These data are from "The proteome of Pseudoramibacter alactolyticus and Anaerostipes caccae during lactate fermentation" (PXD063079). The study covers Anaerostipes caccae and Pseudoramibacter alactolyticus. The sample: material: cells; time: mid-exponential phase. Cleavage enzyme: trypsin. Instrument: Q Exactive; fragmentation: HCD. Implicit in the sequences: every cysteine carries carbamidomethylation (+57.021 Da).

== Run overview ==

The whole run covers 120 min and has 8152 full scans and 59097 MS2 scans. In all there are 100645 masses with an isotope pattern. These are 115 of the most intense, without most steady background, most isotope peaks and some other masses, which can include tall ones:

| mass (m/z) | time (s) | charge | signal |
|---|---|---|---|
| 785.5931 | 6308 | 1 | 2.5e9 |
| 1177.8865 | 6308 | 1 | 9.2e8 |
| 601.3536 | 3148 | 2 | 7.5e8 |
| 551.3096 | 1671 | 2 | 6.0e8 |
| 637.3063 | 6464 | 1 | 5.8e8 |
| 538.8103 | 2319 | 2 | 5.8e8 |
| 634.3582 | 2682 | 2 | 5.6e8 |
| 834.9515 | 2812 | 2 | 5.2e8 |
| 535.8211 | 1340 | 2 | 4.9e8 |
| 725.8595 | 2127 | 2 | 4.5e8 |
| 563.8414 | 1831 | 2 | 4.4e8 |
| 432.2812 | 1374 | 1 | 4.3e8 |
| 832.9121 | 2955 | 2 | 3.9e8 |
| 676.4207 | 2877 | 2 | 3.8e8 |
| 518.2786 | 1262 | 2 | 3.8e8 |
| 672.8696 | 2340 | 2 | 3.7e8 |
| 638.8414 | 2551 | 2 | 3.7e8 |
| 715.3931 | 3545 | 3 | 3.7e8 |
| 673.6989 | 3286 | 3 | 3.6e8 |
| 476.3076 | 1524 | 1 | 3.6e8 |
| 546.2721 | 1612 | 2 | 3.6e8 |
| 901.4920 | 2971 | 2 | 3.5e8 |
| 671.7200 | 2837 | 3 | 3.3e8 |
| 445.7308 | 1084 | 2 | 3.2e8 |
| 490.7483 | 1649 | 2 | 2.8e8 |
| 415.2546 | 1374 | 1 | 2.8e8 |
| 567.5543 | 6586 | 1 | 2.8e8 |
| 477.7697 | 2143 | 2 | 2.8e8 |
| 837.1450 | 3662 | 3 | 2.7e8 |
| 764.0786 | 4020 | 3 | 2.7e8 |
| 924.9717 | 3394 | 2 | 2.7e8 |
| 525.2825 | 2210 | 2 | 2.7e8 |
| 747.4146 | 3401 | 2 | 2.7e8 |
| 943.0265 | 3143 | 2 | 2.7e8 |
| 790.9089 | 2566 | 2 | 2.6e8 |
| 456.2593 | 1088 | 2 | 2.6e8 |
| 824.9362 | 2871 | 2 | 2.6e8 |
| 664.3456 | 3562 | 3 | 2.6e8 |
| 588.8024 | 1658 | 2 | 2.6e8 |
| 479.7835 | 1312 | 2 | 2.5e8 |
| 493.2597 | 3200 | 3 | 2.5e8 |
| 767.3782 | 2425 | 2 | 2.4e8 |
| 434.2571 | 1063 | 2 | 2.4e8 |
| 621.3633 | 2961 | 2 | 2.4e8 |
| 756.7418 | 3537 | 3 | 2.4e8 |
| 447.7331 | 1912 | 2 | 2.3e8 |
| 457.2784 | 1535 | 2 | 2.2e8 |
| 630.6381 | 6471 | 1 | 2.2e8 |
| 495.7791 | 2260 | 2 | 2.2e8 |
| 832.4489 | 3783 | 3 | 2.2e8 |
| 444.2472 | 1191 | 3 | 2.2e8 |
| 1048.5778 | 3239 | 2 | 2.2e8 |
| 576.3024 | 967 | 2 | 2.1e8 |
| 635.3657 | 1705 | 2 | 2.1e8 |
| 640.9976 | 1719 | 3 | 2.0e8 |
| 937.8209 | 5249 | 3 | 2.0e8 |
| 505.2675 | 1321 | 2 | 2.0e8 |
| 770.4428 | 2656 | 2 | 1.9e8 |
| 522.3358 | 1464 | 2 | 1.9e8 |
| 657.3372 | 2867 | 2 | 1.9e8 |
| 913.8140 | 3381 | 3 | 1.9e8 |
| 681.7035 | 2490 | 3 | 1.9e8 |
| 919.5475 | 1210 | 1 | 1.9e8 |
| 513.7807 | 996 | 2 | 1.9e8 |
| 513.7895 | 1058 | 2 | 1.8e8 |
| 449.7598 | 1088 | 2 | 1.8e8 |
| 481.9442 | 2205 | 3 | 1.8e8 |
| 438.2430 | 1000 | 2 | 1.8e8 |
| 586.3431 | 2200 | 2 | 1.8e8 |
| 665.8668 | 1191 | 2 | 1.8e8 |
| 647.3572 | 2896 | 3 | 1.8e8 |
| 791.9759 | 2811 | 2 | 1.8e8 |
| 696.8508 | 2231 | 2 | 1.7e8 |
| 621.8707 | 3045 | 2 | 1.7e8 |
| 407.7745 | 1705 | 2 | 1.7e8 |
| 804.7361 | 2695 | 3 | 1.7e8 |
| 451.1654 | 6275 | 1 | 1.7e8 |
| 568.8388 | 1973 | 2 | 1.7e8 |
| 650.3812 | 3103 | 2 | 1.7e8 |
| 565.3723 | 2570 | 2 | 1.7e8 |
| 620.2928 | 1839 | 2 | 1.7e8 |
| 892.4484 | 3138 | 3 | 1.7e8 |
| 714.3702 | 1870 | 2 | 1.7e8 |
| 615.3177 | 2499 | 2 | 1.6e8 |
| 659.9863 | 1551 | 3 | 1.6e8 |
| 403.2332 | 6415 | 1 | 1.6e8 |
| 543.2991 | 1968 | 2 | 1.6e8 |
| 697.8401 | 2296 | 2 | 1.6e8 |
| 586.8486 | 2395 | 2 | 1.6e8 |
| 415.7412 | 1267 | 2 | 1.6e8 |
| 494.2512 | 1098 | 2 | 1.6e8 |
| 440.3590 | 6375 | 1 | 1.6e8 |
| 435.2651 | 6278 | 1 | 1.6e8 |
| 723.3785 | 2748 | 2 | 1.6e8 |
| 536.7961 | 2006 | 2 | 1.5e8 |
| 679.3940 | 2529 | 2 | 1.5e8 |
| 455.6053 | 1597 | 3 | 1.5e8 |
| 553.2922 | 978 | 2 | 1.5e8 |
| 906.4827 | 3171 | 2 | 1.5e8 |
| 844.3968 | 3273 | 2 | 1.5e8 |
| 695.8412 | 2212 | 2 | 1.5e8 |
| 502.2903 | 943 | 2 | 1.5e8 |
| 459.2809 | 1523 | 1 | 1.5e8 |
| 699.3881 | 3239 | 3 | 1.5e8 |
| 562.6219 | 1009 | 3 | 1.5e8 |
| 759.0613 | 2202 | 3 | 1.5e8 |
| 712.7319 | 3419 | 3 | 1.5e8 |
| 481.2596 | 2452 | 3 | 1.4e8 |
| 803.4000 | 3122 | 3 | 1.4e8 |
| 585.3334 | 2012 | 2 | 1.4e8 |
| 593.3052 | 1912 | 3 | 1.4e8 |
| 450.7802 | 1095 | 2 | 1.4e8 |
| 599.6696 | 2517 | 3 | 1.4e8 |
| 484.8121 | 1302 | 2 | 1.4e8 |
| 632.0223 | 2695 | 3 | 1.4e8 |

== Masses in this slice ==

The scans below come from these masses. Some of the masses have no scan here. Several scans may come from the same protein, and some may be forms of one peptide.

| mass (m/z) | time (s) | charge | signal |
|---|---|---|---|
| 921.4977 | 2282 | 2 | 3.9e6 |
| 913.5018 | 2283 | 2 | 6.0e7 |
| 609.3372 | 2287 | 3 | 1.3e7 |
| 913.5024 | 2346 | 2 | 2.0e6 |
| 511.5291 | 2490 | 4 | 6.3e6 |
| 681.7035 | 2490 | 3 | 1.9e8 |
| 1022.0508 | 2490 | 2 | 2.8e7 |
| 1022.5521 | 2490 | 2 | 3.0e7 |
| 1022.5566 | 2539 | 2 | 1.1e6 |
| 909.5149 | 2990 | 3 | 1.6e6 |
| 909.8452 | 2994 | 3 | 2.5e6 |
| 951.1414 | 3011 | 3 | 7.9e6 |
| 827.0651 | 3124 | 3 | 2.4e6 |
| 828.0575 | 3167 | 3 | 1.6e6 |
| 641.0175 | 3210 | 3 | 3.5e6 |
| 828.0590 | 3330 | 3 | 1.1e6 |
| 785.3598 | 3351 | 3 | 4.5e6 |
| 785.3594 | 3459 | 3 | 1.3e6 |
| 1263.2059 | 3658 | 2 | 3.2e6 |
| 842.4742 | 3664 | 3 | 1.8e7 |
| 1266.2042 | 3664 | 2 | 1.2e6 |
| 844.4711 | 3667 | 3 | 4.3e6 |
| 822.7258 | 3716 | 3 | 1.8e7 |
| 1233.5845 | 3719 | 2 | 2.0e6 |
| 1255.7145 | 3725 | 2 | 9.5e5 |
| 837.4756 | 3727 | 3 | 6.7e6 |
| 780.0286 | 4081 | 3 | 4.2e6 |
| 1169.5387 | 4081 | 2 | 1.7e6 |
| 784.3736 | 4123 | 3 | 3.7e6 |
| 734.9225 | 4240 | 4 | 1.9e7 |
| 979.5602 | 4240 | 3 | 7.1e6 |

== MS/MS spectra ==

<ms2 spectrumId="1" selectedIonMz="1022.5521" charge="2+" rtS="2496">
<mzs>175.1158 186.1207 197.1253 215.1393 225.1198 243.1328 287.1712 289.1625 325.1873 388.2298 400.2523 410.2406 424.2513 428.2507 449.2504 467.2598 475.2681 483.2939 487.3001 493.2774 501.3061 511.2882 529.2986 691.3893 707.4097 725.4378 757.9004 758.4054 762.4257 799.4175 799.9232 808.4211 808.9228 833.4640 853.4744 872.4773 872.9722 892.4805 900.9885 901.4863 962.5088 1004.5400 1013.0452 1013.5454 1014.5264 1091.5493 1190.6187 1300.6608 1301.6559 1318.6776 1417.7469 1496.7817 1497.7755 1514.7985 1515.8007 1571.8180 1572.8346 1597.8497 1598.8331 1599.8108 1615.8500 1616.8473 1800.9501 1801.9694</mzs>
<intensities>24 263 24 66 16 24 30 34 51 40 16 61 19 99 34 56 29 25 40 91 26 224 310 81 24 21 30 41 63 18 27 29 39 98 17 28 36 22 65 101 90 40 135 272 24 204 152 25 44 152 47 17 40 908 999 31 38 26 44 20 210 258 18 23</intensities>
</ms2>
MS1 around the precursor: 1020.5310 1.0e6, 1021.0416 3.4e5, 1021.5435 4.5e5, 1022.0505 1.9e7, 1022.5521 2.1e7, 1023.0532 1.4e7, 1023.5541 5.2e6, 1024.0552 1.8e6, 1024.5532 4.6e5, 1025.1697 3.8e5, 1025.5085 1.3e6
Interpretation: EIGKTPVQVEEAAGFVVNR via the M+1 peak
Certainty: very high, 99%
From: 3-hydroxybutyryl-CoA dehydrogenase (ANACAC_00254, B0M9N2, Anaerostipes caccae)
Annotation: [(1515.8007, "y14 isotope"), (1514.7985, "y14"), (529.2986, "b5"), (1013.5454, "p-NH3^2+"), (1616.8473, "y15 isotope"), (511.2882, "b5-H2O"), (1615.8500, "y15"), (1091.5493, "y10"), (1318.6776, "y12"), (1190.6187, "y11"), (1013.0452, "p-H2O^2+"), (901.4863, "y17^2+ isotope"), (428.2507, "b4"), (833.4640, "y8"), (962.5088, "y9"), (691.3893, "y6"), (215.1393, "a2"), (900.9885, "y17^2+"), (762.4257, "y7"), (410.2406, "b4-H2O"), (325.1873, "int. PVQ"), (1417.7469, "y13"), (1598.8331, "y15-NH3"), (1301.6559, "y12-NH3"), (758.4054, "y14^2+ isotope"), (487.3001, "y4"), (388.2298, "y3"), (1497.7755, "y14-NH3"), (808.9228, "y15^2+ isotope"), (872.9722, "y16^2+ isotope"), (289.1625, "y2"), (757.9004, "y14^2+"), (287.1712, "int. GKT"), (808.4211, "y15^2+"), (872.4773, "y16^2+"), (799.9232, "y15-H2O^2+ isotope"), (501.3061, "a5"), (1597.8497, "y15-H2O"), (1300.6608, "y12-H2O"), (243.1328, "b2"), (707.4097, "b7-H2O"), (175.1158, "y1"), (892.4805, "y17-NH3^2+"), (1800.9501, "y17"), (799.4175, "y15-H2O^2+"), (1496.7817, "y14-H2O"), (853.4744, "b8")]

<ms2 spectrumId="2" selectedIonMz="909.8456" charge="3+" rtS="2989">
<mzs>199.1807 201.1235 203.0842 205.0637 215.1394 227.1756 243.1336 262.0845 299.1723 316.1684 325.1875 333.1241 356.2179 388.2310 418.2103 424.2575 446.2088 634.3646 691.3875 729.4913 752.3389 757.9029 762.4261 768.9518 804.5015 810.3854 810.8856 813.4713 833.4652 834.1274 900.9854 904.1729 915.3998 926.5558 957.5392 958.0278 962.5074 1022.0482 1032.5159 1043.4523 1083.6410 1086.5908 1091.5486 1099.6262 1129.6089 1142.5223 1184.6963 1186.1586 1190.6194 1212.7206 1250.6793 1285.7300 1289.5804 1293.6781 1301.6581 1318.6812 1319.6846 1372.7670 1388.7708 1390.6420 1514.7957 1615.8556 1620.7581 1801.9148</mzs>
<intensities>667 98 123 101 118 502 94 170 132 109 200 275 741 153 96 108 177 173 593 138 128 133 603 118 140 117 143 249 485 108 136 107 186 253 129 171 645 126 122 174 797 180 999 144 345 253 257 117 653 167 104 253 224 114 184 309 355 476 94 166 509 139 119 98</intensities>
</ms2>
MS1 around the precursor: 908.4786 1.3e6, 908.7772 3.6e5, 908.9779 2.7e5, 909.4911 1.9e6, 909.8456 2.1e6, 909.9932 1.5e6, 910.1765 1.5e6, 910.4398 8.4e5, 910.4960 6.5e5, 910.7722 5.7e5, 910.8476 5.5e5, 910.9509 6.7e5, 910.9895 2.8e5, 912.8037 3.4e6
Interpretation: IIEISKEIGKTPVQVEEAAGFVVNR via the M+1 peak
Certainty: very high, 99%
From: 3-hydroxybutyryl-CoA dehydrogenase (ANACAC_00254, B0M9N2, Anaerostipes caccae)
Annotation: [(1091.5486, "y10"), (356.2179, "b3"), (199.1807, "a2"), (1190.6194, "y11"), (962.5074, "y9"), (762.4261, "y7"), (691.3875, "y6"), (1514.7957, "y14"), (227.1756, "b2"), (833.4652, "y8"), (1319.6846, "y12 isotope"), (1129.6089, "y21^2+"), (1318.6812, "y12"), (926.5558, "b8"), (813.4713, "b7"), (325.1875, "int. PVQ"), (1301.6581, "y12-NH3"), (634.3646, "y5"), (1212.7206, "b11"), (388.2310, "y3"), (1615.8556, "y15"), (900.9854, "y17^2+"), (757.9029, "y14^2+"), (1022.0482, "y19^2+"), (215.1394, "int. IE-CO"), (768.9518, "b14^2+"), (1186.1586, "y22^2+"), (424.2575, "int. PVQV"), (1250.6793, "y23^2+"), (201.1235, "int. IS"), (243.1336, "int. IE")]

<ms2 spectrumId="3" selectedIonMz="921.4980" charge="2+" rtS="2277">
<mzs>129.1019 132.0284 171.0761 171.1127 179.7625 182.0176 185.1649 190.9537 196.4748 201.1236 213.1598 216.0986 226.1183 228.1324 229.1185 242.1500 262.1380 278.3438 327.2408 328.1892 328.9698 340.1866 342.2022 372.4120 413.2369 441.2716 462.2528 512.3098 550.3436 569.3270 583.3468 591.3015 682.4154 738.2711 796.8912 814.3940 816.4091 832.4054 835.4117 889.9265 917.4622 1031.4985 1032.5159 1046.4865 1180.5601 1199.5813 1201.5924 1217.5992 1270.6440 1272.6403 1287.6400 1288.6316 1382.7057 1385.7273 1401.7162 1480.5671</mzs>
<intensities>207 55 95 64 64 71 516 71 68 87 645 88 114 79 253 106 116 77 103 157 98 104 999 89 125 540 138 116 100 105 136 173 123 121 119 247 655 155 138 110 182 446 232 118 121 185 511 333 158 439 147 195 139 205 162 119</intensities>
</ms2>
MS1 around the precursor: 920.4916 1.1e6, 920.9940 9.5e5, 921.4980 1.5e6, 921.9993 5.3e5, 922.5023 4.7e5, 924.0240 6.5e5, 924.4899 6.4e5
Interpretation: none found

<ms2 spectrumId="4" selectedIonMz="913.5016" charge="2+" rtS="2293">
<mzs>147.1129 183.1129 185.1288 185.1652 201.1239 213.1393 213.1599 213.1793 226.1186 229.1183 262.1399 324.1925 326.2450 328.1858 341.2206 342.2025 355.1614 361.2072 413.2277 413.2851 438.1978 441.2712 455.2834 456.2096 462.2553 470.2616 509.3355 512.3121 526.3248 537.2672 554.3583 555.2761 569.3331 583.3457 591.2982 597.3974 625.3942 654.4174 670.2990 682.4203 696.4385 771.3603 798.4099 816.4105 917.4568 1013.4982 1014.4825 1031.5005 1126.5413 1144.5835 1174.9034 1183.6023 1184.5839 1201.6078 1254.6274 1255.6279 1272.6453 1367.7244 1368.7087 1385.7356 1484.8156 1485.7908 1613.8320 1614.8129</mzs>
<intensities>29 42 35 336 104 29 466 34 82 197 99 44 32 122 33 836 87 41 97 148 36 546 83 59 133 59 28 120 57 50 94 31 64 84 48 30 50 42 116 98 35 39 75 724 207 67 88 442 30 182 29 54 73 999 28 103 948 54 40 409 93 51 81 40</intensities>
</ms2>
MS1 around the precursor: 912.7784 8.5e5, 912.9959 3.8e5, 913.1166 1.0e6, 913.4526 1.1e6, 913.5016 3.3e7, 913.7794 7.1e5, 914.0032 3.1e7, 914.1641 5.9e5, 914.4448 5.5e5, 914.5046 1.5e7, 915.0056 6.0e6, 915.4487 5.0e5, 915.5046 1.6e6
Interpretation: LVEVIAGINTPQETVDK
Certainty: very high, 99%
From: 3-hydroxybutyryl-CoA dehydrogenase (ANACAC_00254, B0M9N2, Anaerostipes caccae)
Annotation: [(1201.6078, "y11"), (1272.6453, "y12"), (342.2025, "b3"), (816.4105, "y7"), (441.2712, "b4"), (213.1599, "b2"), (1031.5005, "y9"), (1385.7356, "y13"), (185.1652, "a2"), (917.4568, "y8"), (229.1183, "int. VE"), (1144.5835, "y10"), (462.2553, "y4"), (328.1858, "int. VEV"), (201.1239, "int. TV"), (1255.6279, "y12-NH3"), (262.1399, "y2"), (682.4203, "b7"), (554.3583, "b5"), (1014.4825, "y9-NH3"), (355.1614, "int. PQE"), (226.1186, "int. PQ"), (1613.8320, "y15"), (1184.5839, "y11-NH3"), (1013.4982, "y9-H2O"), (456.2096, "int. TPQE"), (1183.6023, "y11-H2O"), (1367.7244, "y13-H2O"), (625.3942, "b6"), (591.2982, "y5"), (324.1925, "b3-H2O"), (654.4174, "a7"), (183.1129, "int. TV-H2O"), (361.2072, "y3"), (1368.7087, "y13-NH3"), (185.1288, "int. IA"), (341.2206, "int. VIAG"), (555.2761, "int. PQETV"), (597.3974, "a6"), (147.1129, "y1"), (1254.6274, "y12-H2O")]

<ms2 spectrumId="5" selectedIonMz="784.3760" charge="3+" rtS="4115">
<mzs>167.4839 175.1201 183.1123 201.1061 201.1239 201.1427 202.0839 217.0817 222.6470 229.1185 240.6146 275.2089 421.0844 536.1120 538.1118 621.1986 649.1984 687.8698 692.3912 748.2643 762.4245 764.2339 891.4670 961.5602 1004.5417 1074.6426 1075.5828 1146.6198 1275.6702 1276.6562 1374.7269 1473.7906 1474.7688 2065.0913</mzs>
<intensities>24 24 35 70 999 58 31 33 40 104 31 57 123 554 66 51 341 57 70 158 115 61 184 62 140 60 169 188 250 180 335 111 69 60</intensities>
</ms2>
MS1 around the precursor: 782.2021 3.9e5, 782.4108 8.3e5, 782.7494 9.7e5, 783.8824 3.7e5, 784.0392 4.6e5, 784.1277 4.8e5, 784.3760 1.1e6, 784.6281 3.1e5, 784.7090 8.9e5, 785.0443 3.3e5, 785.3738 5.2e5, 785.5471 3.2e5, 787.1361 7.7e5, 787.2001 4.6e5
Interpretation: ICTDCDLVVEAAIENMEIKK
Certainty: high, 90%
From: 3-hydroxybutyryl-CoA dehydrogenase (ANACAC_00254, B0M9N2, Anaerostipes caccae)
Annotation: [(1374.7269, "y12"), (1275.6702, "y11"), (1146.6198, "y10"), (891.4670, "y7"), (1075.5828, "y9"), (1004.5417, "y8"), (762.4245, "y6"), (1473.7906, "y13"), (687.8698, "y12^2+"), (275.2089, "y2")]

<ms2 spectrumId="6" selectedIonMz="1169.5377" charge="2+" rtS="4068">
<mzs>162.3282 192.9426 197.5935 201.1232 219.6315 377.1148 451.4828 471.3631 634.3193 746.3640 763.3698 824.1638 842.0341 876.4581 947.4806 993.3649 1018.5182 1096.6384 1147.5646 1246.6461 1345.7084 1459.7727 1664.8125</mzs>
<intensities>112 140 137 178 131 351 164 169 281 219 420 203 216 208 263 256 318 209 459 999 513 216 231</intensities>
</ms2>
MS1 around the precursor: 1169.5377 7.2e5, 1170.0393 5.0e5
Interpretation: DICTDCDLVVEAAIENMEIK
Certainty: high, 90%
From: 3-hydroxybutyryl-CoA dehydrogenase (ANACAC_00254, B0M9N2, Anaerostipes caccae)
Annotation: [(1246.6461, "y11"), (1345.7084, "y12"), (1147.5646, "y10"), (763.3698, "y6"), (377.1148, "int. CTD"), (1018.5182, "y9"), (634.3193, "y5"), (947.4806, "y8"), (993.3649, "b8"), (876.4581, "y7"), (201.1232, "a2")]

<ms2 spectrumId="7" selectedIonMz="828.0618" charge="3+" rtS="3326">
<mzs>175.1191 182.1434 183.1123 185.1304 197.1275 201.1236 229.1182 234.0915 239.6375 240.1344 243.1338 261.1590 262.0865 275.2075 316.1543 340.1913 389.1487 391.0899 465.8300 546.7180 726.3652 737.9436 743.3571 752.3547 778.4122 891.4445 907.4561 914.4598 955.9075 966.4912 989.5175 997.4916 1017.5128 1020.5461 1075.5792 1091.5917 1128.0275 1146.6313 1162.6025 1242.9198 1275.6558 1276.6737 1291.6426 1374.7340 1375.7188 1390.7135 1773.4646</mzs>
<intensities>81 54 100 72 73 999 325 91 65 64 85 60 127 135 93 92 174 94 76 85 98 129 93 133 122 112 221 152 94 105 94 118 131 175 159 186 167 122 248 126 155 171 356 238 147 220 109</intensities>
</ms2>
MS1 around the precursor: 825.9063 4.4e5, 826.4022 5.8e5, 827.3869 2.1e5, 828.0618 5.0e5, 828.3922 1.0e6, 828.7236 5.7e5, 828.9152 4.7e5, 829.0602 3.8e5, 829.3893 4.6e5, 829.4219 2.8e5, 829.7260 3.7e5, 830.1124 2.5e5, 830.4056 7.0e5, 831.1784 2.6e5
Against scan 6, the neutral mass is about 144.10 Da heavier. Moved by the same mass: that scan's y5 to 778.4122 (y6 here), y6 to 907.4561 (y7 here), y7 to 1020.5461 (y8 here), y8 to 1091.5917 (y9 here), y9 to 1162.6025 (y10 here).
Interpretation: DICTDCDLVVEAAIENM[Oxidation]EIKK
Certainty: high, 90%
From: 3-hydroxybutyryl-CoA dehydrogenase (ANACAC_00254, B0M9N2, Anaerostipes caccae)
Annotation: [(201.1236, "a2"), (1291.6426, "y11"), (229.1182, "b2"), (1162.6025, "y10"), (907.4561, "y7"), (1390.7135, "y12"), (1091.5917, "y9"), (1020.5461, "y8"), (389.1487, "b3"), (275.2075, "y2"), (262.0865, "int. CT"), (778.4122, "y6"), (391.0899, "int. DCD"), (234.0915, "int. CT-CO"), (243.1338, "int. IE"), (185.1304, "int. AI")]

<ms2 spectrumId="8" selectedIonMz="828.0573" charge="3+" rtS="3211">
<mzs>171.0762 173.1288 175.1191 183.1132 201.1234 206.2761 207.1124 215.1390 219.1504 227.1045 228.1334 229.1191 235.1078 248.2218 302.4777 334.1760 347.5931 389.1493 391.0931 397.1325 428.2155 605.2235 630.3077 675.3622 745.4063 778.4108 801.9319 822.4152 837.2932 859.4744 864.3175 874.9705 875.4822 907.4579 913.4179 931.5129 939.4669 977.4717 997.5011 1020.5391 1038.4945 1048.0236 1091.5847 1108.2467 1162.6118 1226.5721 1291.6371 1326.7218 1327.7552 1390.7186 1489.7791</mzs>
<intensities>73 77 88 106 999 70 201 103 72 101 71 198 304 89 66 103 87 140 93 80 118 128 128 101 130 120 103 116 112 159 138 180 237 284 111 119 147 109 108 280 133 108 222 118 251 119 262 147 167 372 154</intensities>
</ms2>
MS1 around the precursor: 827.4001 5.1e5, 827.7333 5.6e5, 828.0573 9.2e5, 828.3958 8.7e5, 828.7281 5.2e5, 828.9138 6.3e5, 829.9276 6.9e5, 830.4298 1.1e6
The same precursor as scan 7, but 2 min earlier. The peaks in common include that scan's b3, y6, y7, y8, y9, y10, y11 and y12.
Interpretation: DICTDCDLVVEAAIENM[Oxidation]EIKK
Certainty: very high, 99%
From: 3-hydroxybutyryl-CoA dehydrogenase (ANACAC_00254, B0M9N2, Anaerostipes caccae)
Annotation: [(201.1234, "a2"), (1390.7186, "y12"), (907.4579, "y7"), (1020.5391, "y8"), (1291.6371, "y11"), (1162.6118, "y10"), (1091.5847, "y9"), (229.1191, "b2"), (1489.7791, "y13"), (939.4669, "y16^2+"), (1326.7218, "y12-CH4SO"), (389.1493, "b3"), (1038.4945, "y18-H2O^2+"), (745.4063, "y13^2+"), (605.2235, "b5"), (778.4108, "y6"), (428.2155, "int. AIEN"), (801.9319, "y14^2+"), (391.0931, "int. DCD")]

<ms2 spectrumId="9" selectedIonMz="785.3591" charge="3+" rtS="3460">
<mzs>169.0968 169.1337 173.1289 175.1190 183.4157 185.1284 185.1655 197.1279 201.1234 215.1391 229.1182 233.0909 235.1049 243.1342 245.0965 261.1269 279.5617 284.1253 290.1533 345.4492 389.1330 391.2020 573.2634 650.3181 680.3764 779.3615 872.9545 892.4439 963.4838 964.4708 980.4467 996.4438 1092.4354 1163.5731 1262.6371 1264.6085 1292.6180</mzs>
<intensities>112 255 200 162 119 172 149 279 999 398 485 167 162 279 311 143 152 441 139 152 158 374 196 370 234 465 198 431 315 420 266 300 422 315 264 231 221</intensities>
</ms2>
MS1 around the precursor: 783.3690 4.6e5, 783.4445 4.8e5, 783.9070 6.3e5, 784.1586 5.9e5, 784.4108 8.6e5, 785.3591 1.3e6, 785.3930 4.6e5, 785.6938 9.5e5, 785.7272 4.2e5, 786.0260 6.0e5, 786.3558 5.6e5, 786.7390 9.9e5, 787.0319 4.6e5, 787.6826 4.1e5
Against scan 6, this peptide measures about 15.99 Da heavier. Moved by the same mass: that scan's y5 to 650.3181, y6 to 779.3615, y7 to 892.4439, y8 to 963.4838, y10 to 1163.5731.
Interpretation: DICTDCDLVVEAAIENM[Oxidation]EIK
Certainty: high, 90%
From: 3-hydroxybutyryl-CoA dehydrogenase (ANACAC_00254, B0M9N2, Anaerostipes caccae)
Annotation: [(201.1234, "a2"), (229.1182, "b2"), (779.3615, "y6"), (892.4439, "y7"), (1092.4354, "b9"), (650.3181, "y5"), (1163.5731, "y10"), (963.4838, "y8"), (1262.6371, "y11")]

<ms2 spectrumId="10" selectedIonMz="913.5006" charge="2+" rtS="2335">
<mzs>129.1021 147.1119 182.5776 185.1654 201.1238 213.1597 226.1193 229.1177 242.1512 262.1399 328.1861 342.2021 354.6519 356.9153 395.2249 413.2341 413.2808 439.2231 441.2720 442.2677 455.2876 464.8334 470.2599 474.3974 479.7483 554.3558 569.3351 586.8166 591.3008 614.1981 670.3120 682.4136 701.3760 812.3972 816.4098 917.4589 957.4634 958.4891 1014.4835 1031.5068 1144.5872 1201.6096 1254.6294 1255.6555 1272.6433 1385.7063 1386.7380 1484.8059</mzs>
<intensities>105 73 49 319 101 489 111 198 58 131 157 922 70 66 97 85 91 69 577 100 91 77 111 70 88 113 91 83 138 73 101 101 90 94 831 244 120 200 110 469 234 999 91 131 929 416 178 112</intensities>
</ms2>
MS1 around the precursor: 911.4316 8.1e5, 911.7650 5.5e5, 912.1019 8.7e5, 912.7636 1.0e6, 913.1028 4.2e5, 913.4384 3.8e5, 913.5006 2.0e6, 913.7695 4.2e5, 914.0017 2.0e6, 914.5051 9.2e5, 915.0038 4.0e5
The same precursor as scan 4. Recurring here: that scan's y2, y5, y7, y8, y9, y10, y11 and y12.
Interpretation: LVEVIAGINTPQETVDK
Certainty: very high, 99%
From: 3-hydroxybutyryl-CoA dehydrogenase (ANACAC_00254, B0M9N2, Anaerostipes caccae)
Annotation: [(1201.6096, "y11"), (1272.6433, "y12"), (342.2021, "b3"), (816.4098, "y7"), (441.2720, "b4"), (213.1597, "b2"), (1031.5068, "y9"), (185.1654, "a2"), (917.4589, "y8"), (1144.5872, "y10"), (229.1177, "int. VE"), (328.1861, "int. VEV"), (591.3008, "y5"), (262.1399, "y2"), (554.3558, "b5"), (1484.8059, "y14"), (226.1193, "int. PQ"), (1014.4835, "y9-NH3"), (129.1021, "y1-H2O"), (682.4136, "b7"), (201.1238, "int. TV"), (1254.6294, "y12-H2O"), (147.1119, "y1"), (242.1512, "int. IAG")]

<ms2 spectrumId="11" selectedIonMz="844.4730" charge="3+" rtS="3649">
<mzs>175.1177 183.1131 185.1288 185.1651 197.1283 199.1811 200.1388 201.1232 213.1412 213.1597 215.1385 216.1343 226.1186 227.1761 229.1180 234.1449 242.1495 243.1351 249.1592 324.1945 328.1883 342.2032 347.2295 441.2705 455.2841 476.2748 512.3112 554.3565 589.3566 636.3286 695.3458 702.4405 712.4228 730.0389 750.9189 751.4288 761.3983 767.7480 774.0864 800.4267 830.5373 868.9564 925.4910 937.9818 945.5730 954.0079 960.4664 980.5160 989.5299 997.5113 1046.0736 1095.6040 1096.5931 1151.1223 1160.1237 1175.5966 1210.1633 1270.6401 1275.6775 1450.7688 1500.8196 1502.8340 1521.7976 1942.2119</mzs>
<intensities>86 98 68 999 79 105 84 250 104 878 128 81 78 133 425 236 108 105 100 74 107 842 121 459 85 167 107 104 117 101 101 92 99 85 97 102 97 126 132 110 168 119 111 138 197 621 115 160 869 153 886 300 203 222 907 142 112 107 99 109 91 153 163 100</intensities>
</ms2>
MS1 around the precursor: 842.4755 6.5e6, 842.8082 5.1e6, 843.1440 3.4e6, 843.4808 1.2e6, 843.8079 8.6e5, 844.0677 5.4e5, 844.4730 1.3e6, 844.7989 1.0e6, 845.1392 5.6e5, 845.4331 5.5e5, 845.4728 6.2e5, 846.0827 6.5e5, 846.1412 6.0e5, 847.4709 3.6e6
Against scan 4, the neutral mass is about 705.41 Da heavier. Recurring here: that scan's b2, b3, b4 and b5.
Interpretation: LVEVIAGINTPQETVDKIIEISK with a sodium ion in place of a proton (+21.982 Da) (unlocalised)
Certainty: high, 90%
From: 3-hydroxybutyryl-CoA dehydrogenase (ANACAC_00254, B0M9N2, Anaerostipes caccae)
Annotation: [(185.1651, "a2"), (1160.1237, "y21^2+"), (1046.0736, "y19^2+"), (213.1597, "b2"), (989.5299, "y18^2+"), (342.2032, "b3"), (954.0079, "y17^2+"), (441.2705, "b4"), (229.1180, "int. VE"), (1095.6040, "y20^2+"), (201.1232, "int. TV"), (234.1449, "y2"), (1151.1223, "y21-H2O^2+"), (945.5730, "y8"), (830.5373, "y7"), (476.2748, "y4"), (980.5160, "y18-H2O^2+"), (227.1761, "int. II"), (215.1385, "int. IE-CO"), (347.2295, "y3"), (868.9564, "y15^2+"), (589.3566, "y5"), (925.4910, "y16^2+"), (242.1495, "int. IAG"), (328.1883, "int. VEV"), (243.1351, "int. IE"), (199.1811, "int. II-CO"), (554.3565, "b5"), (183.1131, "int. TV-H2O"), (702.4405, "y6"), (216.1343, "y2-H2O"), (226.1186, "int. PQ"), (324.1945, "b3-H2O"), (185.1288, "int. IA")]

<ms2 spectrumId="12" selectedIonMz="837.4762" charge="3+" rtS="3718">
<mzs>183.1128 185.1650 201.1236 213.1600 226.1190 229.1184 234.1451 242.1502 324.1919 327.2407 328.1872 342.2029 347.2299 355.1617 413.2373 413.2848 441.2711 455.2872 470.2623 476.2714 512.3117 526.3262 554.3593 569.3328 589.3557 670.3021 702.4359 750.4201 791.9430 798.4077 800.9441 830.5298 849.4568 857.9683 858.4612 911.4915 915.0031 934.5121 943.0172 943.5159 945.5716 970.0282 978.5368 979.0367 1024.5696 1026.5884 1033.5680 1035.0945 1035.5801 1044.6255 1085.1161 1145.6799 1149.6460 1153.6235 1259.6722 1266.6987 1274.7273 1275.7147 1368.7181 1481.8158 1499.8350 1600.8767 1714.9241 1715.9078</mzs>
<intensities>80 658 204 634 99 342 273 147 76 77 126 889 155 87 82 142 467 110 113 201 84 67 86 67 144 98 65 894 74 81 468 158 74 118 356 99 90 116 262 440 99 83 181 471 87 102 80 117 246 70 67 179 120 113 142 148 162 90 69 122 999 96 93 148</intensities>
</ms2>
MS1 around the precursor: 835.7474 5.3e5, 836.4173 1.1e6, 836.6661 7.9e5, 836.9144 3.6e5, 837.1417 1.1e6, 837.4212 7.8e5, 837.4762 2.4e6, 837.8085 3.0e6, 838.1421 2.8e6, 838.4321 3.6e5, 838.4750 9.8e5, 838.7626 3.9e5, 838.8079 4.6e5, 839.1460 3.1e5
Relative to scan 11, the neutral mass is about 20.99 Da lighter. Shared peaks include that scan's b5, y2, y3, y4, y5, y6, y7 and y8. Shifted by that mass, divided by the ion's charge: that scan's y15^2+ to 858.4612, y16^2+ to 915.0031, y17^2+ to 943.5159, y18^2+ to 979.0367, y19^2+ to 1035.5801.
Interpretation: LVEVIAGIN[Deamidated]TPQETVDKIIEISK
Certainty: high, 95%
From: 3-hydroxybutyryl-CoA dehydrogenase (ANACAC_00254, B0M9N2, Anaerostipes caccae)
Annotation: [(1499.8350, "y13"), (750.4201, "y13^2+"), (342.2029, "b3"), (185.1650, "a2"), (213.1600, "b2"), (979.0367, "y18^2+"), (800.9441, "y14^2+"), (441.2711, "b4"), (943.5159, "y17^2+"), (858.4612, "y15^2+"), (229.1184, "int. VE"), (234.1451, "y2"), (1035.5801, "y19^2+"), (201.1236, "int. TV"), (476.2714, "y4"), (1145.6799, "y10"), (1274.7273, "y11"), (830.5298, "y7"), (347.2299, "y3"), (1715.9078, "y15"), (242.1502, "int. IAG"), (589.3557, "y5"), (328.1872, "int. VEV"), (1481.8158, "y13-H2O"), (1149.6460, "y21^2+"), (934.5121, "y17-H2O^2+"), (226.1190, "int. PQ"), (945.5716, "y8"), (670.3021, "int. PQETVD"), (1600.8767, "y14"), (915.0031, "y16^2+"), (355.1617, "int. PQE"), (554.3593, "b5"), (970.0282, "y18-H2O^2+"), (413.2373, "int. EVIA"), (183.1128, "int. TV-H2O"), (324.1919, "b3-H2O"), (849.4568, "y15-H2O^2+"), (791.9430, "y14-H2O^2+"), (1044.6255, "y9"), (1085.1161, "y20^2+"), (702.4359, "y6")]

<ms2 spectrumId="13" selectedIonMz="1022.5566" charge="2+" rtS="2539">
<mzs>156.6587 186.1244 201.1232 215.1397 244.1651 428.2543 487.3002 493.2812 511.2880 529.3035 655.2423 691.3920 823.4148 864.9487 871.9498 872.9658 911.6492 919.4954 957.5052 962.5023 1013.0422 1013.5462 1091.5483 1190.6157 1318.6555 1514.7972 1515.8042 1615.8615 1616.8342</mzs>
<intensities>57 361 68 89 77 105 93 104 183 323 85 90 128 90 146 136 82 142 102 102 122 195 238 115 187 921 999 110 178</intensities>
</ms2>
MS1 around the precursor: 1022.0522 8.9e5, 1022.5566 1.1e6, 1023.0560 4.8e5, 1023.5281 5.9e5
Interpretation: EIGKTPVQVEEAAGFVVNR via the M+1 peak
Certainty: high, 90%
From: 3-hydroxybutyryl-CoA dehydrogenase (ANACAC_00254, B0M9N2, Anaerostipes caccae)
Annotation: [(1515.8042, "y14 isotope"), (1514.7972, "y14"), (186.1244, "int. GK"), (529.3035, "b5"), (1091.5483, "y10"), (1013.5462, "p-NH3^2+"), (1318.6555, "y12"), (511.2880, "b5-H2O"), (1013.0422, "p-H2O^2+"), (1190.6157, "y11"), (1615.8615, "y15"), (428.2543, "b4"), (962.5023, "y9"), (487.3002, "y4"), (691.3920, "y6"), (215.1397, "a2")]

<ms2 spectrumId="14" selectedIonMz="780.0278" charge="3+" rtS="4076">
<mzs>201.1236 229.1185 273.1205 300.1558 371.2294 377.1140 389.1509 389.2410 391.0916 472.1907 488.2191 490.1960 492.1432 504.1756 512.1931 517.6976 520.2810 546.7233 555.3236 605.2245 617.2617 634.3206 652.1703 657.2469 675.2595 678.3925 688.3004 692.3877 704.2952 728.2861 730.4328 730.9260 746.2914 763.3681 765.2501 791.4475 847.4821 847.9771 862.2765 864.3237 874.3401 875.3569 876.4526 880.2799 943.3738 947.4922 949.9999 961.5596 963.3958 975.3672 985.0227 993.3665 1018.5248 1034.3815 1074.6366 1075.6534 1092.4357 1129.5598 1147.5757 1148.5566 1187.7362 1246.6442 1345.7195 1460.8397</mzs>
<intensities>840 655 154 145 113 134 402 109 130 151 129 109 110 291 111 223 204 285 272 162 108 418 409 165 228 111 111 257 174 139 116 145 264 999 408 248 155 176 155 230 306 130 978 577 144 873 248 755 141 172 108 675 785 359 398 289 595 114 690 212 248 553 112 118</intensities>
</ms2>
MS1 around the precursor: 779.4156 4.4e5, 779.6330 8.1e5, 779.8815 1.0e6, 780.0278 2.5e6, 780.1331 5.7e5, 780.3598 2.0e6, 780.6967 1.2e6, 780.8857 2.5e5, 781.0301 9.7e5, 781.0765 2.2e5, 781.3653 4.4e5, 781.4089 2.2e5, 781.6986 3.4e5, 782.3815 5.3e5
The same neutral mass as scan 6, at another charge and at about the same time. Shared peaks include that scan's y5, y6, y7, y8, y9, y10, y11 and y12.
Interpretation: DICTDCDLVVEAAIENMEIK
Certainty: very high, 99%
From: 3-hydroxybutyryl-CoA dehydrogenase (ANACAC_00254, B0M9N2, Anaerostipes caccae)
Annotation: [(763.3681, "y6"), (876.4526, "y7"), (947.4922, "y8"), (201.1236, "a2"), (1018.5248, "y9"), (1147.5757, "y10"), (993.3665, "b8"), (229.1185, "b2"), (1092.4357, "b9"), (880.2799, "b7"), (1246.6442, "y11"), (634.3206, "y5"), (765.2501, "b6"), (389.1509, "b3"), (504.1756, "int. DCDL"), (520.2810, "y4"), (975.3672, "b8-H2O"), (605.2245, "b5"), (862.2765, "b7-H2O"), (472.1907, "b4-H2O"), (300.1558, "int. VEA"), (377.1140, "int. CTD"), (391.0916, "int. DCD"), (488.2191, "int. CDLV"), (1129.5598, "y10-H2O"), (371.2294, "y3-H2O"), (1345.7195, "y12"), (492.1432, "int. TDCD"), (490.1960, "b4"), (389.2410, "y3")]

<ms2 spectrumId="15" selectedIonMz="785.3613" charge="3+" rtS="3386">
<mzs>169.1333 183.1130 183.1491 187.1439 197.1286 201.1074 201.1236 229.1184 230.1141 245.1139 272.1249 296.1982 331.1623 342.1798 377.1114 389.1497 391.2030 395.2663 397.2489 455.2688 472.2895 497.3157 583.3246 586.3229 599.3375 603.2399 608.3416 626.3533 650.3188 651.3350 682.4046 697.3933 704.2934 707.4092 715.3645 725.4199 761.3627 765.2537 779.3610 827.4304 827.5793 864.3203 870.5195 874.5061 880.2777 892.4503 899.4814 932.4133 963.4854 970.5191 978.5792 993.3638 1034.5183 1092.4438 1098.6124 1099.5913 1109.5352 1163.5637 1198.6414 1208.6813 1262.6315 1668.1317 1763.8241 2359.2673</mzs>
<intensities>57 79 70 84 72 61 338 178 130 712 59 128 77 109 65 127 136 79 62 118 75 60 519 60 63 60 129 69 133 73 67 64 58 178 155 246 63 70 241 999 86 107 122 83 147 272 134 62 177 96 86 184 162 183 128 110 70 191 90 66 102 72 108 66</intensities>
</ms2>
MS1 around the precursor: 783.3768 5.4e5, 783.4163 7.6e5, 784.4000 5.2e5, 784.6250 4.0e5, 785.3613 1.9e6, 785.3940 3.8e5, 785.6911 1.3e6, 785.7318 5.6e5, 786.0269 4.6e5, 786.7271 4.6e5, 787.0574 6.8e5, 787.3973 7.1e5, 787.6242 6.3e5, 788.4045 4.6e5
The same precursor as scan 9. Shared peaks include that scan's b2, b9, y5, y6, y7, y8, y10 and y11.
Interpretation: DICTDCDLVVEAAIENM[Oxidation]EIK
Certainty: very high, 99%
From: 3-hydroxybutyryl-CoA dehydrogenase (ANACAC_00254, B0M9N2, Anaerostipes caccae)
Annotation: [(201.1236, "a2"), (892.4503, "y7"), (779.3610, "y6"), (1163.5637, "y10"), (993.3638, "b8"), (1092.4438, "b9"), (229.1184, "b2"), (963.4854, "y8"), (1034.5183, "y9"), (715.3645, "y6-CH4SO"), (880.2777, "b7"), (899.4814, "y8-CH4SO"), (650.3188, "y5"), (389.1497, "b3"), (1262.6315, "y11"), (970.5191, "y9-CH4SO"), (765.2537, "b6"), (377.1114, "int. CTD"), (586.3229, "y5-CH4SO"), (272.1249, "int. EAA")]

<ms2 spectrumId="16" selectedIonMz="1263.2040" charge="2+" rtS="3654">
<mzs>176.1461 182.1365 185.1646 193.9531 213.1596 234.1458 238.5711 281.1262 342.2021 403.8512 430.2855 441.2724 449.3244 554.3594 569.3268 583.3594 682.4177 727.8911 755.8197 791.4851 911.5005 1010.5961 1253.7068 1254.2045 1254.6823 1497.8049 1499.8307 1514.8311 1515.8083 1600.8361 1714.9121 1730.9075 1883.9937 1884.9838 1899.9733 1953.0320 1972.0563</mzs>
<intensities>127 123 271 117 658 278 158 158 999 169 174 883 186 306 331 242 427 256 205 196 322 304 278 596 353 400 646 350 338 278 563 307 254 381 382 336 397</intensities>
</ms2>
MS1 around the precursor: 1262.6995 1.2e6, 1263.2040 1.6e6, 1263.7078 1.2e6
Interpretation: LVEVIAGINTP[Oxidation]QETVDKIIEISK
Certainty: very low, 30%
Lower-ranked matches: something unlisted [moderate, 70%]
From: 3-hydroxybutyryl-CoA dehydrogenase (ANACAC_00254, B0M9N2, Anaerostipes caccae), if the peptide is right
Annotation: [(342.2021, "b3"), (441.2724, "b4"), (213.1596, "b2"), (1254.2045, "p-H2O^2+"), (682.4177, "b7"), (1497.8049, "y13-H2O"), (1972.0563, "y18"), (1884.9838, "y17-NH3 isotope"), (1254.6823, "p-NH3^2+"), (1515.8083, "y13"), (1730.9075, "y15"), (554.3594, "b5"), (1010.5961, "b10"), (234.1458, "y2"), (185.1646, "a2"), (1883.9937, "y17-NH3")]

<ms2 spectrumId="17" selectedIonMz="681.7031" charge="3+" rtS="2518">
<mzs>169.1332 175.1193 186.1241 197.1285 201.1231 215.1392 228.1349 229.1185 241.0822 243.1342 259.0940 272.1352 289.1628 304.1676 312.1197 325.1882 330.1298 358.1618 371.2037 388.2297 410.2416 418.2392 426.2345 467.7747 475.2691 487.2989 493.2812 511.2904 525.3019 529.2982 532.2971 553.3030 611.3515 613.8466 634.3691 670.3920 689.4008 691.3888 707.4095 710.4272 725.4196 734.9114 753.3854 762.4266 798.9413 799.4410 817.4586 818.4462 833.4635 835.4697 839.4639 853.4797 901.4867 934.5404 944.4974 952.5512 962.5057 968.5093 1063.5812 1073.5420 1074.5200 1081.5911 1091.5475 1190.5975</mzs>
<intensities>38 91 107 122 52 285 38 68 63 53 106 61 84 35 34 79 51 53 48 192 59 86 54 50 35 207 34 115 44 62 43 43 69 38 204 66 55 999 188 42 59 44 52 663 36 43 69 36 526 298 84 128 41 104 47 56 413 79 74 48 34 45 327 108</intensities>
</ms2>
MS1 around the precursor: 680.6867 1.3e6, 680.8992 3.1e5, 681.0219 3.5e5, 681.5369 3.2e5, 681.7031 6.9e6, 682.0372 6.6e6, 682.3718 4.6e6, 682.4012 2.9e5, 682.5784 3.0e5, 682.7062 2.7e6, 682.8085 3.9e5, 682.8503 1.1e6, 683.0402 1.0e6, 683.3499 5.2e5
Interpretation: EIGKTPVQVEEAAGFVVNR
Certainty: very high, 99%
From: 3-hydroxybutyryl-CoA dehydrogenase (ANACAC_00254, B0M9N2, Anaerostipes caccae)
Annotation: [(691.3888, "y6"), (762.4266, "y7"), (833.4635, "y8"), (962.5057, "y9"), (1091.5475, "y10"), (835.4697, "b8-H2O"), (215.1392, "a2"), (487.2989, "y4"), (634.3691, "y5"), (388.2297, "y3"), (707.4095, "b7-H2O"), (853.4797, "b8"), (197.1285, "int. PV"), (511.2904, "b5-H2O"), (186.1241, "int. GK"), (259.0940, "int. EE"), (934.5404, "b9-H2O"), (175.1193, "y1"), (418.2392, "b8-H2O^2+"), (289.1628, "y2"), (325.1882, "int. PVQ"), (1063.5812, "b10-H2O"), (229.1185, "int. VE"), (241.0822, "int. EE-H2O"), (529.2982, "b5"), (272.1352, "y2-NH3"), (410.2416, "b4-H2O"), (725.4196, "b7"), (952.5512, "b9"), (426.2345, "int. TPVQ"), (243.1342, "b2"), (358.1618, "int. VEE"), (201.1231, "int. VE-CO"), (330.1298, "int. EEA"), (467.7747, "b9-H2O^2+"), (371.2037, "y3-NH3"), (1073.5420, "y10-H2O"), (944.4974, "y9-H2O"), (1081.5911, "b10"), (532.2971, "b10-H2O^2+"), (228.1349, "int. VQ"), (169.1332, "int. PV-CO"), (304.1676, "int. GFV"), (312.1197, "int. EEA-H2O"), (1074.5200, "y10-NH3")]

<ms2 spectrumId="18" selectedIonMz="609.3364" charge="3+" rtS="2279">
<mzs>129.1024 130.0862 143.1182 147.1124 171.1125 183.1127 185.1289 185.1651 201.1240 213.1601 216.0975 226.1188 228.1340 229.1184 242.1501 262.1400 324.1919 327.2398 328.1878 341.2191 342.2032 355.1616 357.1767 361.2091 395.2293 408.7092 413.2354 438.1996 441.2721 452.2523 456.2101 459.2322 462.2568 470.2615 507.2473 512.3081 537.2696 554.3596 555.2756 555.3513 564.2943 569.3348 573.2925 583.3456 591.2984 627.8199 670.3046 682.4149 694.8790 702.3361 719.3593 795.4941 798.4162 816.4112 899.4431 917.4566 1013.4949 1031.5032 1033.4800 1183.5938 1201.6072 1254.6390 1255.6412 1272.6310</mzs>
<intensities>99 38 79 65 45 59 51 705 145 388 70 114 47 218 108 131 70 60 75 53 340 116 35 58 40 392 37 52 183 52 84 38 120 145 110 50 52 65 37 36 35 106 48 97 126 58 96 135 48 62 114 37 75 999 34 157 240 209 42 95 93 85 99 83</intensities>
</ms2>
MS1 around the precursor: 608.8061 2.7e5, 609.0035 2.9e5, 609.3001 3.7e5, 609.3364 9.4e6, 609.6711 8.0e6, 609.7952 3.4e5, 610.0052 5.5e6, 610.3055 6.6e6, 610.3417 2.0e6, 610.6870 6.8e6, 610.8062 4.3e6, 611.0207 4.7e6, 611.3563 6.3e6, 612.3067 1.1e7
The same neutral mass as scan 10, at another charge. The peaks in common include scan 10's b7, y1, y2, y5, y7, y8, y9 and y11.
Interpretation: LVEVIAGINTPQETVDK
Certainty: very high, 99%
From: 3-hydroxybutyryl-CoA dehydrogenase (ANACAC_00254, B0M9N2, Anaerostipes caccae)
Annotation: [(816.4112, "y7"), (185.1651, "a2"), (408.7092, "y7^2+"), (213.1601, "b2"), (342.2032, "b3"), (1013.4949, "y9-H2O"), (229.1184, "int. VE"), (1031.5032, "y9"), (441.2721, "b4"), (917.4566, "y8"), (201.1240, "int. TV"), (682.4149, "b7"), (262.1400, "y2"), (591.2984, "y5"), (462.2568, "y4"), (355.1616, "int. PQE"), (226.1188, "int. PQ"), (719.3593, "y6"), (507.2473, "y9-H2O^2+"), (242.1501, "int. IAG"), (129.1024, "y1-H2O"), (1255.6412, "y12-H2O isotope"), (670.3046, "int. PQETVD"), (1183.5938, "y11-H2O"), (1201.6072, "y11"), (1254.6390, "y12-H2O"), (456.2101, "int. TPQE"), (143.1182, "int. GI-CO"), (328.1878, "int. VEV"), (798.4162, "y15-H2O^2+"), (216.0975, "int. NT"), (324.1919, "b3-H2O"), (147.1124, "y1"), (554.3596, "b5"), (702.3361, "y6-NH3"), (183.1127, "int. TV-H2O"), (627.8199, "y12-H2O^2+"), (361.2091, "y3"), (341.2191, "int. VIAG"), (185.1289, "int. IA"), (573.2925, "y5-H2O"), (228.1340, "int. IN"), (171.1125, "int. GI"), (130.0862, "y1-NH3"), (459.2322, "y8^2+"), (555.2756, "int. PQETV"), (795.4941, "b8"), (899.4431, "y8-H2O")]

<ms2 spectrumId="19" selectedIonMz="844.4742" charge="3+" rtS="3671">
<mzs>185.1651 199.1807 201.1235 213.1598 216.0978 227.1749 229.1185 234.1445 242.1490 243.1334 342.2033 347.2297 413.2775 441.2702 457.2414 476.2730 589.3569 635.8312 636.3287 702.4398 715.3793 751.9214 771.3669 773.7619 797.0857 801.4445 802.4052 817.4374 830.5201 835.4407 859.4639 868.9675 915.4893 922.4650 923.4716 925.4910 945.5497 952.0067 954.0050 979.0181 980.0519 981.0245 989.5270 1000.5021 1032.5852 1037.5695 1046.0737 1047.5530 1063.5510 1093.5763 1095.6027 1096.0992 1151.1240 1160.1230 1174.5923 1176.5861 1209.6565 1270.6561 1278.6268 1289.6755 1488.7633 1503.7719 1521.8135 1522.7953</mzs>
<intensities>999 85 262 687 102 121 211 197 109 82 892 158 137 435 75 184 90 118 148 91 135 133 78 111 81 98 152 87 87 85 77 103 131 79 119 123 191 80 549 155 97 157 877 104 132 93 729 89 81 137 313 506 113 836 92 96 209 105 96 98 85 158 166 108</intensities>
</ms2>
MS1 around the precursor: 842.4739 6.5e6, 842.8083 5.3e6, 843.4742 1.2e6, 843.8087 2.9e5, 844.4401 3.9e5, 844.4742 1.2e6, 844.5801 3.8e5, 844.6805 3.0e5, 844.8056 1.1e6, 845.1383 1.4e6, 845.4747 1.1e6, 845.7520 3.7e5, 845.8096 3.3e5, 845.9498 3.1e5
Same precursor as scan 11 and at about the same time. The peaks in common include scan 11's y6, y15^2+, y16^2+, y17^2+, y18^2+, y19^2+, y20^2+ and y21^2+.
Interpretation: LVEVIAGINTPQETVDKIIEISK and a sodium ion in place of a proton (+21.982 Da), position not fixed by the fragments
Certainty: high, 90%
From: 3-hydroxybutyryl-CoA dehydrogenase (ANACAC_00254, B0M9N2, Anaerostipes caccae)
Annotation: [(185.1651, "a2"), (342.2033, "b3"), (989.5270, "y18^2+"), (1160.1230, "y21^2+"), (1046.0737, "y19^2+"), (213.1598, "b2"), (954.0050, "y17^2+"), (1096.0992, "y20^2+ isotope"), (441.2702, "b4"), (1095.6027, "y20^2+"), (201.1235, "int. TV"), (229.1185, "int. VE"), (1209.6565, "y22^2+"), (234.1445, "y2"), (945.5497, "y8"), (476.2730, "y4"), (1521.8135, "y13"), (347.2297, "y3"), (981.0245, "y18-NH3^2+"), (413.2775, "a4"), (915.4893, "b17^2+"), (925.4910, "y16^2+"), (227.1749, "int. II"), (1151.1240, "y21-H2O^2+"), (242.1490, "int. IAG"), (868.9675, "y15^2+"), (216.0978, "int. NT"), (1037.5695, "y19-NH3^2+"), (702.4398, "y6"), (589.3569, "y5"), (199.1807, "int. II-CO"), (243.1334, "int. IE")]

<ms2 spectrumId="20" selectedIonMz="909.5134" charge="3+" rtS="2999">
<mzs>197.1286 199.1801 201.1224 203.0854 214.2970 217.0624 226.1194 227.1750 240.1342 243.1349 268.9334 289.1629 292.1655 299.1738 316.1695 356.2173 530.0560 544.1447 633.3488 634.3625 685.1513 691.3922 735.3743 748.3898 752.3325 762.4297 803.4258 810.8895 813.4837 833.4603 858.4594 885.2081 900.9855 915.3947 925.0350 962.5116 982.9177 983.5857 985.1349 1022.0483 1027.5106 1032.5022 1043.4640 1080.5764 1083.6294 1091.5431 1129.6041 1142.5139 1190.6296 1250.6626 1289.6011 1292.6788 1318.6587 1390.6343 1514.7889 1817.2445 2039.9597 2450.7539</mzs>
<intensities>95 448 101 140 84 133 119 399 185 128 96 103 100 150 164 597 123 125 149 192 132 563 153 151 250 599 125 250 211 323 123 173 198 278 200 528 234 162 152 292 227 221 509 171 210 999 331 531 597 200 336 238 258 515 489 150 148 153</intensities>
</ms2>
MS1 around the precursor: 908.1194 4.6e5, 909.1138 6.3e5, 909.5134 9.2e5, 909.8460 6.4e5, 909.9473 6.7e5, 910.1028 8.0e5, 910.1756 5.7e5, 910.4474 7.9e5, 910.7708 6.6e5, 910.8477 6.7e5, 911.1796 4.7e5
Compared with scan 17, the neutral mass is about 683.43 Da heavier. Shared peaks include that scan's y2, y5, y6, y7, y8, y9 and y10.
Interpretation: IIEISKEIGKTPVQVEEAAGFVVNR
Certainty: very high, 99%
From: 3-hydroxybutyryl-CoA dehydrogenase (ANACAC_00254, B0M9N2, Anaerostipes caccae)
Annotation: [(1091.5431, "y10"), (762.4297, "y7"), (356.2173, "b3"), (1190.6296, "y11"), (691.3922, "y6"), (962.5116, "y9"), (1514.7889, "y14"), (199.1801, "a2"), (227.1750, "b2"), (1129.6041, "y21^2+"), (833.4603, "y8"), (1022.0483, "y19^2+"), (1318.6587, "y12"), (813.4837, "b7"), (1250.6626, "y23^2+"), (900.9855, "y17^2+"), (634.3625, "y5"), (983.5857, "b9"), (243.1349, "int. IE"), (289.1629, "y2"), (201.1224, "int. IS"), (197.1286, "int. PV")]

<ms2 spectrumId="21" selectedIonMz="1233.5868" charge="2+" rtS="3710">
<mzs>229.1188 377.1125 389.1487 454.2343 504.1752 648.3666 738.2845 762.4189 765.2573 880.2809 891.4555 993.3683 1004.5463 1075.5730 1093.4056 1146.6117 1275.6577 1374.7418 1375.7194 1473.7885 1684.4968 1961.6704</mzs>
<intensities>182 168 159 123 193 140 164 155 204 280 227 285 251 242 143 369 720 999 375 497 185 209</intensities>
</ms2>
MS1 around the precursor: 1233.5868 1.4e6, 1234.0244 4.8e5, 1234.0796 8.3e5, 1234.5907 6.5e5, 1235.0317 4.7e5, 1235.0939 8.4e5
Against scan 8, the neutral mass is about 15.99 Da lighter. The peaks in common include scan 8's b2 and b3. Moved by the same mass: that scan's y6 to 762.4189, y7 to 891.4555, y8 to 1004.5463, y9 to 1075.5730, y10 to 1146.6117.
Interpretation: DICTDCDLVVEAAIENMEIKK
Certainty: very high, 99%
From: 3-hydroxybutyryl-CoA dehydrogenase (ANACAC_00254, B0M9N2, Anaerostipes caccae)
Annotation: [(1374.7418, "y12"), (1275.6577, "y11"), (1473.7885, "y13"), (1146.6117, "y10"), (993.3683, "b8"), (880.2809, "b7"), (1004.5463, "y8"), (1075.5730, "y9"), (891.4555, "y7"), (765.2573, "b6"), (504.1752, "int. DCDL"), (229.1188, "b2"), (377.1125, "int. CTD"), (389.1487, "b3"), (762.4189, "y6"), (648.3666, "y5")]

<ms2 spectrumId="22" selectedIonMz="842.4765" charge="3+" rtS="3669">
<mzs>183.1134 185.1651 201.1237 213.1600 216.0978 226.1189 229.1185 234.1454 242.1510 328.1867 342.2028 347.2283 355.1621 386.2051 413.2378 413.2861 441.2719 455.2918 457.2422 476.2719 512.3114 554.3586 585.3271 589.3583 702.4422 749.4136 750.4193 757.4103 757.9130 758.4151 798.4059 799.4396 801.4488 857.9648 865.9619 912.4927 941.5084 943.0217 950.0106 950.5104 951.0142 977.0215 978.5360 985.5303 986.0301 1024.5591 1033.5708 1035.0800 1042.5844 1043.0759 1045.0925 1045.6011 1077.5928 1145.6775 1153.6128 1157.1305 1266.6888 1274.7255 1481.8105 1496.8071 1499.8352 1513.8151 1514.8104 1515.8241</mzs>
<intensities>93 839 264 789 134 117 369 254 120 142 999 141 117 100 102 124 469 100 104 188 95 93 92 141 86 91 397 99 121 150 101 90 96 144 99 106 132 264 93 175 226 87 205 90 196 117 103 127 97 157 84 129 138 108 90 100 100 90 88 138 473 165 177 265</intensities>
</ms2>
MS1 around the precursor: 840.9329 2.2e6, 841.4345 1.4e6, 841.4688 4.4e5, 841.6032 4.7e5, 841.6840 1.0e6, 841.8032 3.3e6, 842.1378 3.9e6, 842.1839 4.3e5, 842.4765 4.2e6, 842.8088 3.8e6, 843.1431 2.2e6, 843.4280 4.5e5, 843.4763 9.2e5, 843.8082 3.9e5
Interpretation: LVEVIAGINTP[Oxidation]QETVDKIIEISK
Certainty: very low, 30%
Lower-ranked matches: something unlisted [moderate, 70%]
From: 3-hydroxybutyryl-CoA dehydrogenase (ANACAC_00254, B0M9N2, Anaerostipes caccae), if the peptide is right
Annotation: [(342.2028, "b3"), (185.1651, "a2"), (213.1600, "b2"), (441.2719, "b4"), (229.1185, "int. VE"), (1515.8241, "y13"), (201.1237, "int. TV"), (234.1454, "y2"), (951.0142, "y17^2+"), (476.2719, "y4"), (1043.0759, "y19^2+"), (758.4151, "y13^2+"), (328.1867, "int. VEV"), (347.2283, "y3"), (589.3583, "y5"), (216.0978, "int. NT"), (242.1510, "int. IAG"), (1145.6775, "y10"), (912.4927, "b17^2+"), (413.2378, "int. EVIA"), (1157.1305, "y21^2+"), (386.2051, "int. GINT"), (865.9619, "y15^2+"), (554.3586, "b5"), (183.1134, "int. TV-H2O"), (749.4136, "y13-H2O^2+"), (1274.7255, "y11"), (702.4422, "y6")]

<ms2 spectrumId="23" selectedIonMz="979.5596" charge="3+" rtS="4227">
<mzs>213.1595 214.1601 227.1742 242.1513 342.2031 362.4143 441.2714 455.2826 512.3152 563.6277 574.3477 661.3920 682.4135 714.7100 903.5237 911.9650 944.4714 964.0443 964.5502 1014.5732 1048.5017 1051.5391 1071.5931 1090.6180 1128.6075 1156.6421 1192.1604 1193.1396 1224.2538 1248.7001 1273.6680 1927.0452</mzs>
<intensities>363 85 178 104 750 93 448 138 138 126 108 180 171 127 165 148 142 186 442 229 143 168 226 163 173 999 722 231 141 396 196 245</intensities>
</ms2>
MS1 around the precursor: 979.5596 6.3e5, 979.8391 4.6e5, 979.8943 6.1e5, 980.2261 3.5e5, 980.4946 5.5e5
Relative to scan 4, this peptide measures about 1110.67 Da heavier. The peaks in common include scan 4's b2, b3, b4 and b7.
Interpretation: LVEVIAGINTPQETVDKIIEISKEIGK
Certainty: high, 90%
From: 3-hydroxybutyryl-CoA dehydrogenase (ANACAC_00254, B0M9N2, Anaerostipes caccae)
Annotation: [(1156.6421, "y21^2+"), (342.2031, "b3"), (1192.1604, "y22^2+"), (441.2714, "b4"), (1248.7001, "y23^2+"), (213.1595, "b2"), (1014.5732, "y18^2+"), (1071.5931, "y19^2+"), (964.0443, "y17^2+"), (661.3920, "y6"), (227.1742, "int. II"), (682.4135, "b7"), (903.5237, "y8"), (1090.6180, "b11-NH3"), (574.3477, "y5"), (242.1513, "int. IAG")]

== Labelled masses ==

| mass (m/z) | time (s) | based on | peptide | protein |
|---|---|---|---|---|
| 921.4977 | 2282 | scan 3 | unlabelled | - |
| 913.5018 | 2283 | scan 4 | LVEVIAGINTPQETVDK | 3-hydroxybutyryl-CoA dehydrogenase (B0M9N2) |
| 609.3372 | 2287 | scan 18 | LVEVIAGINTPQETVDK | 3-hydroxybutyryl-CoA dehydrogenase (B0M9N2) |
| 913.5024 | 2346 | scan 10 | LVEVIAGINTPQETVDK | 3-hydroxybutyryl-CoA dehydrogenase (B0M9N2) |
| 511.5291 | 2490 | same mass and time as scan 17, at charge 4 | EIGKTPVQVEEAAGFVVNR | 3-hydroxybutyryl-CoA dehydrogenase (B0M9N2) |
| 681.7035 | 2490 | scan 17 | EIGKTPVQVEEAAGFVVNR | 3-hydroxybutyryl-CoA dehydrogenase (B0M9N2) |
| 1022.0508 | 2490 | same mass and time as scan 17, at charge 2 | EIGKTPVQVEEAAGFVVNR | 3-hydroxybutyryl-CoA dehydrogenase (B0M9N2) |
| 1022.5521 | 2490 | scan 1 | EIGKTPVQVEEAAGFVVNR via the M+1 peak | 3-hydroxybutyryl-CoA dehydrogenase (B0M9N2) |
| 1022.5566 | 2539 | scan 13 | EIGKTPVQVEEAAGFVVNR via the M+1 peak | 3-hydroxybutyryl-CoA dehydrogenase (B0M9N2) |
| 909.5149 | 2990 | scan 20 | IIEISKEIGKTPVQVEEAAGFVVNR | 3-hydroxybutyryl-CoA dehydrogenase (B0M9N2) |
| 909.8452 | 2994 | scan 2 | IIEISKEIGKTPVQVEEAAGFVVNR via the M+1 peak | 3-hydroxybutyryl-CoA dehydrogenase (B0M9N2) |
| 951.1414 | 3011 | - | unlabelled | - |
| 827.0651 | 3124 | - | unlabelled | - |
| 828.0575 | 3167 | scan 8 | DICTDCDLVVEAAIENM[Oxidation]EIKK | 3-hydroxybutyryl-CoA dehydrogenase (B0M9N2) |
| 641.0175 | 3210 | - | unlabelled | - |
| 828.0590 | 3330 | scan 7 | DICTDCDLVVEAAIENM[Oxidation]EIKK | 3-hydroxybutyryl-CoA dehydrogenase (B0M9N2) |
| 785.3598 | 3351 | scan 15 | DICTDCDLVVEAAIENM[Oxidation]EIK | 3-hydroxybutyryl-CoA dehydrogenase (B0M9N2) |
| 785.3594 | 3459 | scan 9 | DICTDCDLVVEAAIENM[Oxidation]EIK | 3-hydroxybutyryl-CoA dehydrogenase (B0M9N2) |
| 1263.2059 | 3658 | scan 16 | LVEVIAGINTP[Oxidation]QETVDKIIEISK (only a guess) | 3-hydroxybutyryl-CoA dehydrogenase (B0M9N2), if the peptide is right |
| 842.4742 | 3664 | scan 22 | LVEVIAGINTP[Oxidation]QETVDKIIEISK (only a guess) | 3-hydroxybutyryl-CoA dehydrogenase (B0M9N2), if the peptide is right |
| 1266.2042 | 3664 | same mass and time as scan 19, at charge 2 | LVEVIAGINTPQETVDKIIEISK and a sodium ion in place of a proton (+21.982 Da), position not fixed by the fragments | 3-hydroxybutyryl-CoA dehydrogenase (B0M9N2) |
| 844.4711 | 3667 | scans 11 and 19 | LVEVIAGINTPQETVDKIIEISK plus a sodium ion in place of a proton (+21.982 Da), site not determined | 3-hydroxybutyryl-CoA dehydrogenase (B0M9N2) |
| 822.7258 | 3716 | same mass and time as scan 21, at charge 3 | DICTDCDLVVEAAIENMEIKK | 3-hydroxybutyryl-CoA dehydrogenase (B0M9N2) |
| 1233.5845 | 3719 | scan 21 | DICTDCDLVVEAAIENMEIKK | 3-hydroxybutyryl-CoA dehydrogenase (B0M9N2) |
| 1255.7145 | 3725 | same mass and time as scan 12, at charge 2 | LVEVIAGIN[Deamidated]TPQETVDKIIEISK | 3-hydroxybutyryl-CoA dehydrogenase (B0M9N2) |
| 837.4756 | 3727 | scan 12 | LVEVIAGIN[Deamidated]TPQETVDKIIEISK | 3-hydroxybutyryl-CoA dehydrogenase (B0M9N2) |
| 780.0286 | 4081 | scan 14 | DICTDCDLVVEAAIENMEIK | 3-hydroxybutyryl-CoA dehydrogenase (B0M9N2) |
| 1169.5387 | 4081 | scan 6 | DICTDCDLVVEAAIENMEIK | 3-hydroxybutyryl-CoA dehydrogenase (B0M9N2) |
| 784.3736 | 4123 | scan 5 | ICTDCDLVVEAAIENMEIKK | 3-hydroxybutyryl-CoA dehydrogenase (B0M9N2) |
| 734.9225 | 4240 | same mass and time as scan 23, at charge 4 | LVEVIAGINTPQETVDKIIEISKEIGK | 3-hydroxybutyryl-CoA dehydrogenase (B0M9N2) |
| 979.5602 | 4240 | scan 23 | LVEVIAGINTPQETVDKIIEISKEIGK | 3-hydroxybutyryl-CoA dehydrogenase (B0M9N2) |

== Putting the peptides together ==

- Scans 1, 2, 4, 5, 6, 7, 8, 9, 10, 11, 12, 13, 14, 15, 17, 18, 19, 20, 21 and 23: 8 peptides of 3-hydroxybutyryl-CoA dehydrogenase (ANACAC_00254, B0M9N2, Anaerostipes caccae). These scans cover residues 75-95 and 145-186 of its 279 residues. Scans 16 and 22 may belong here too.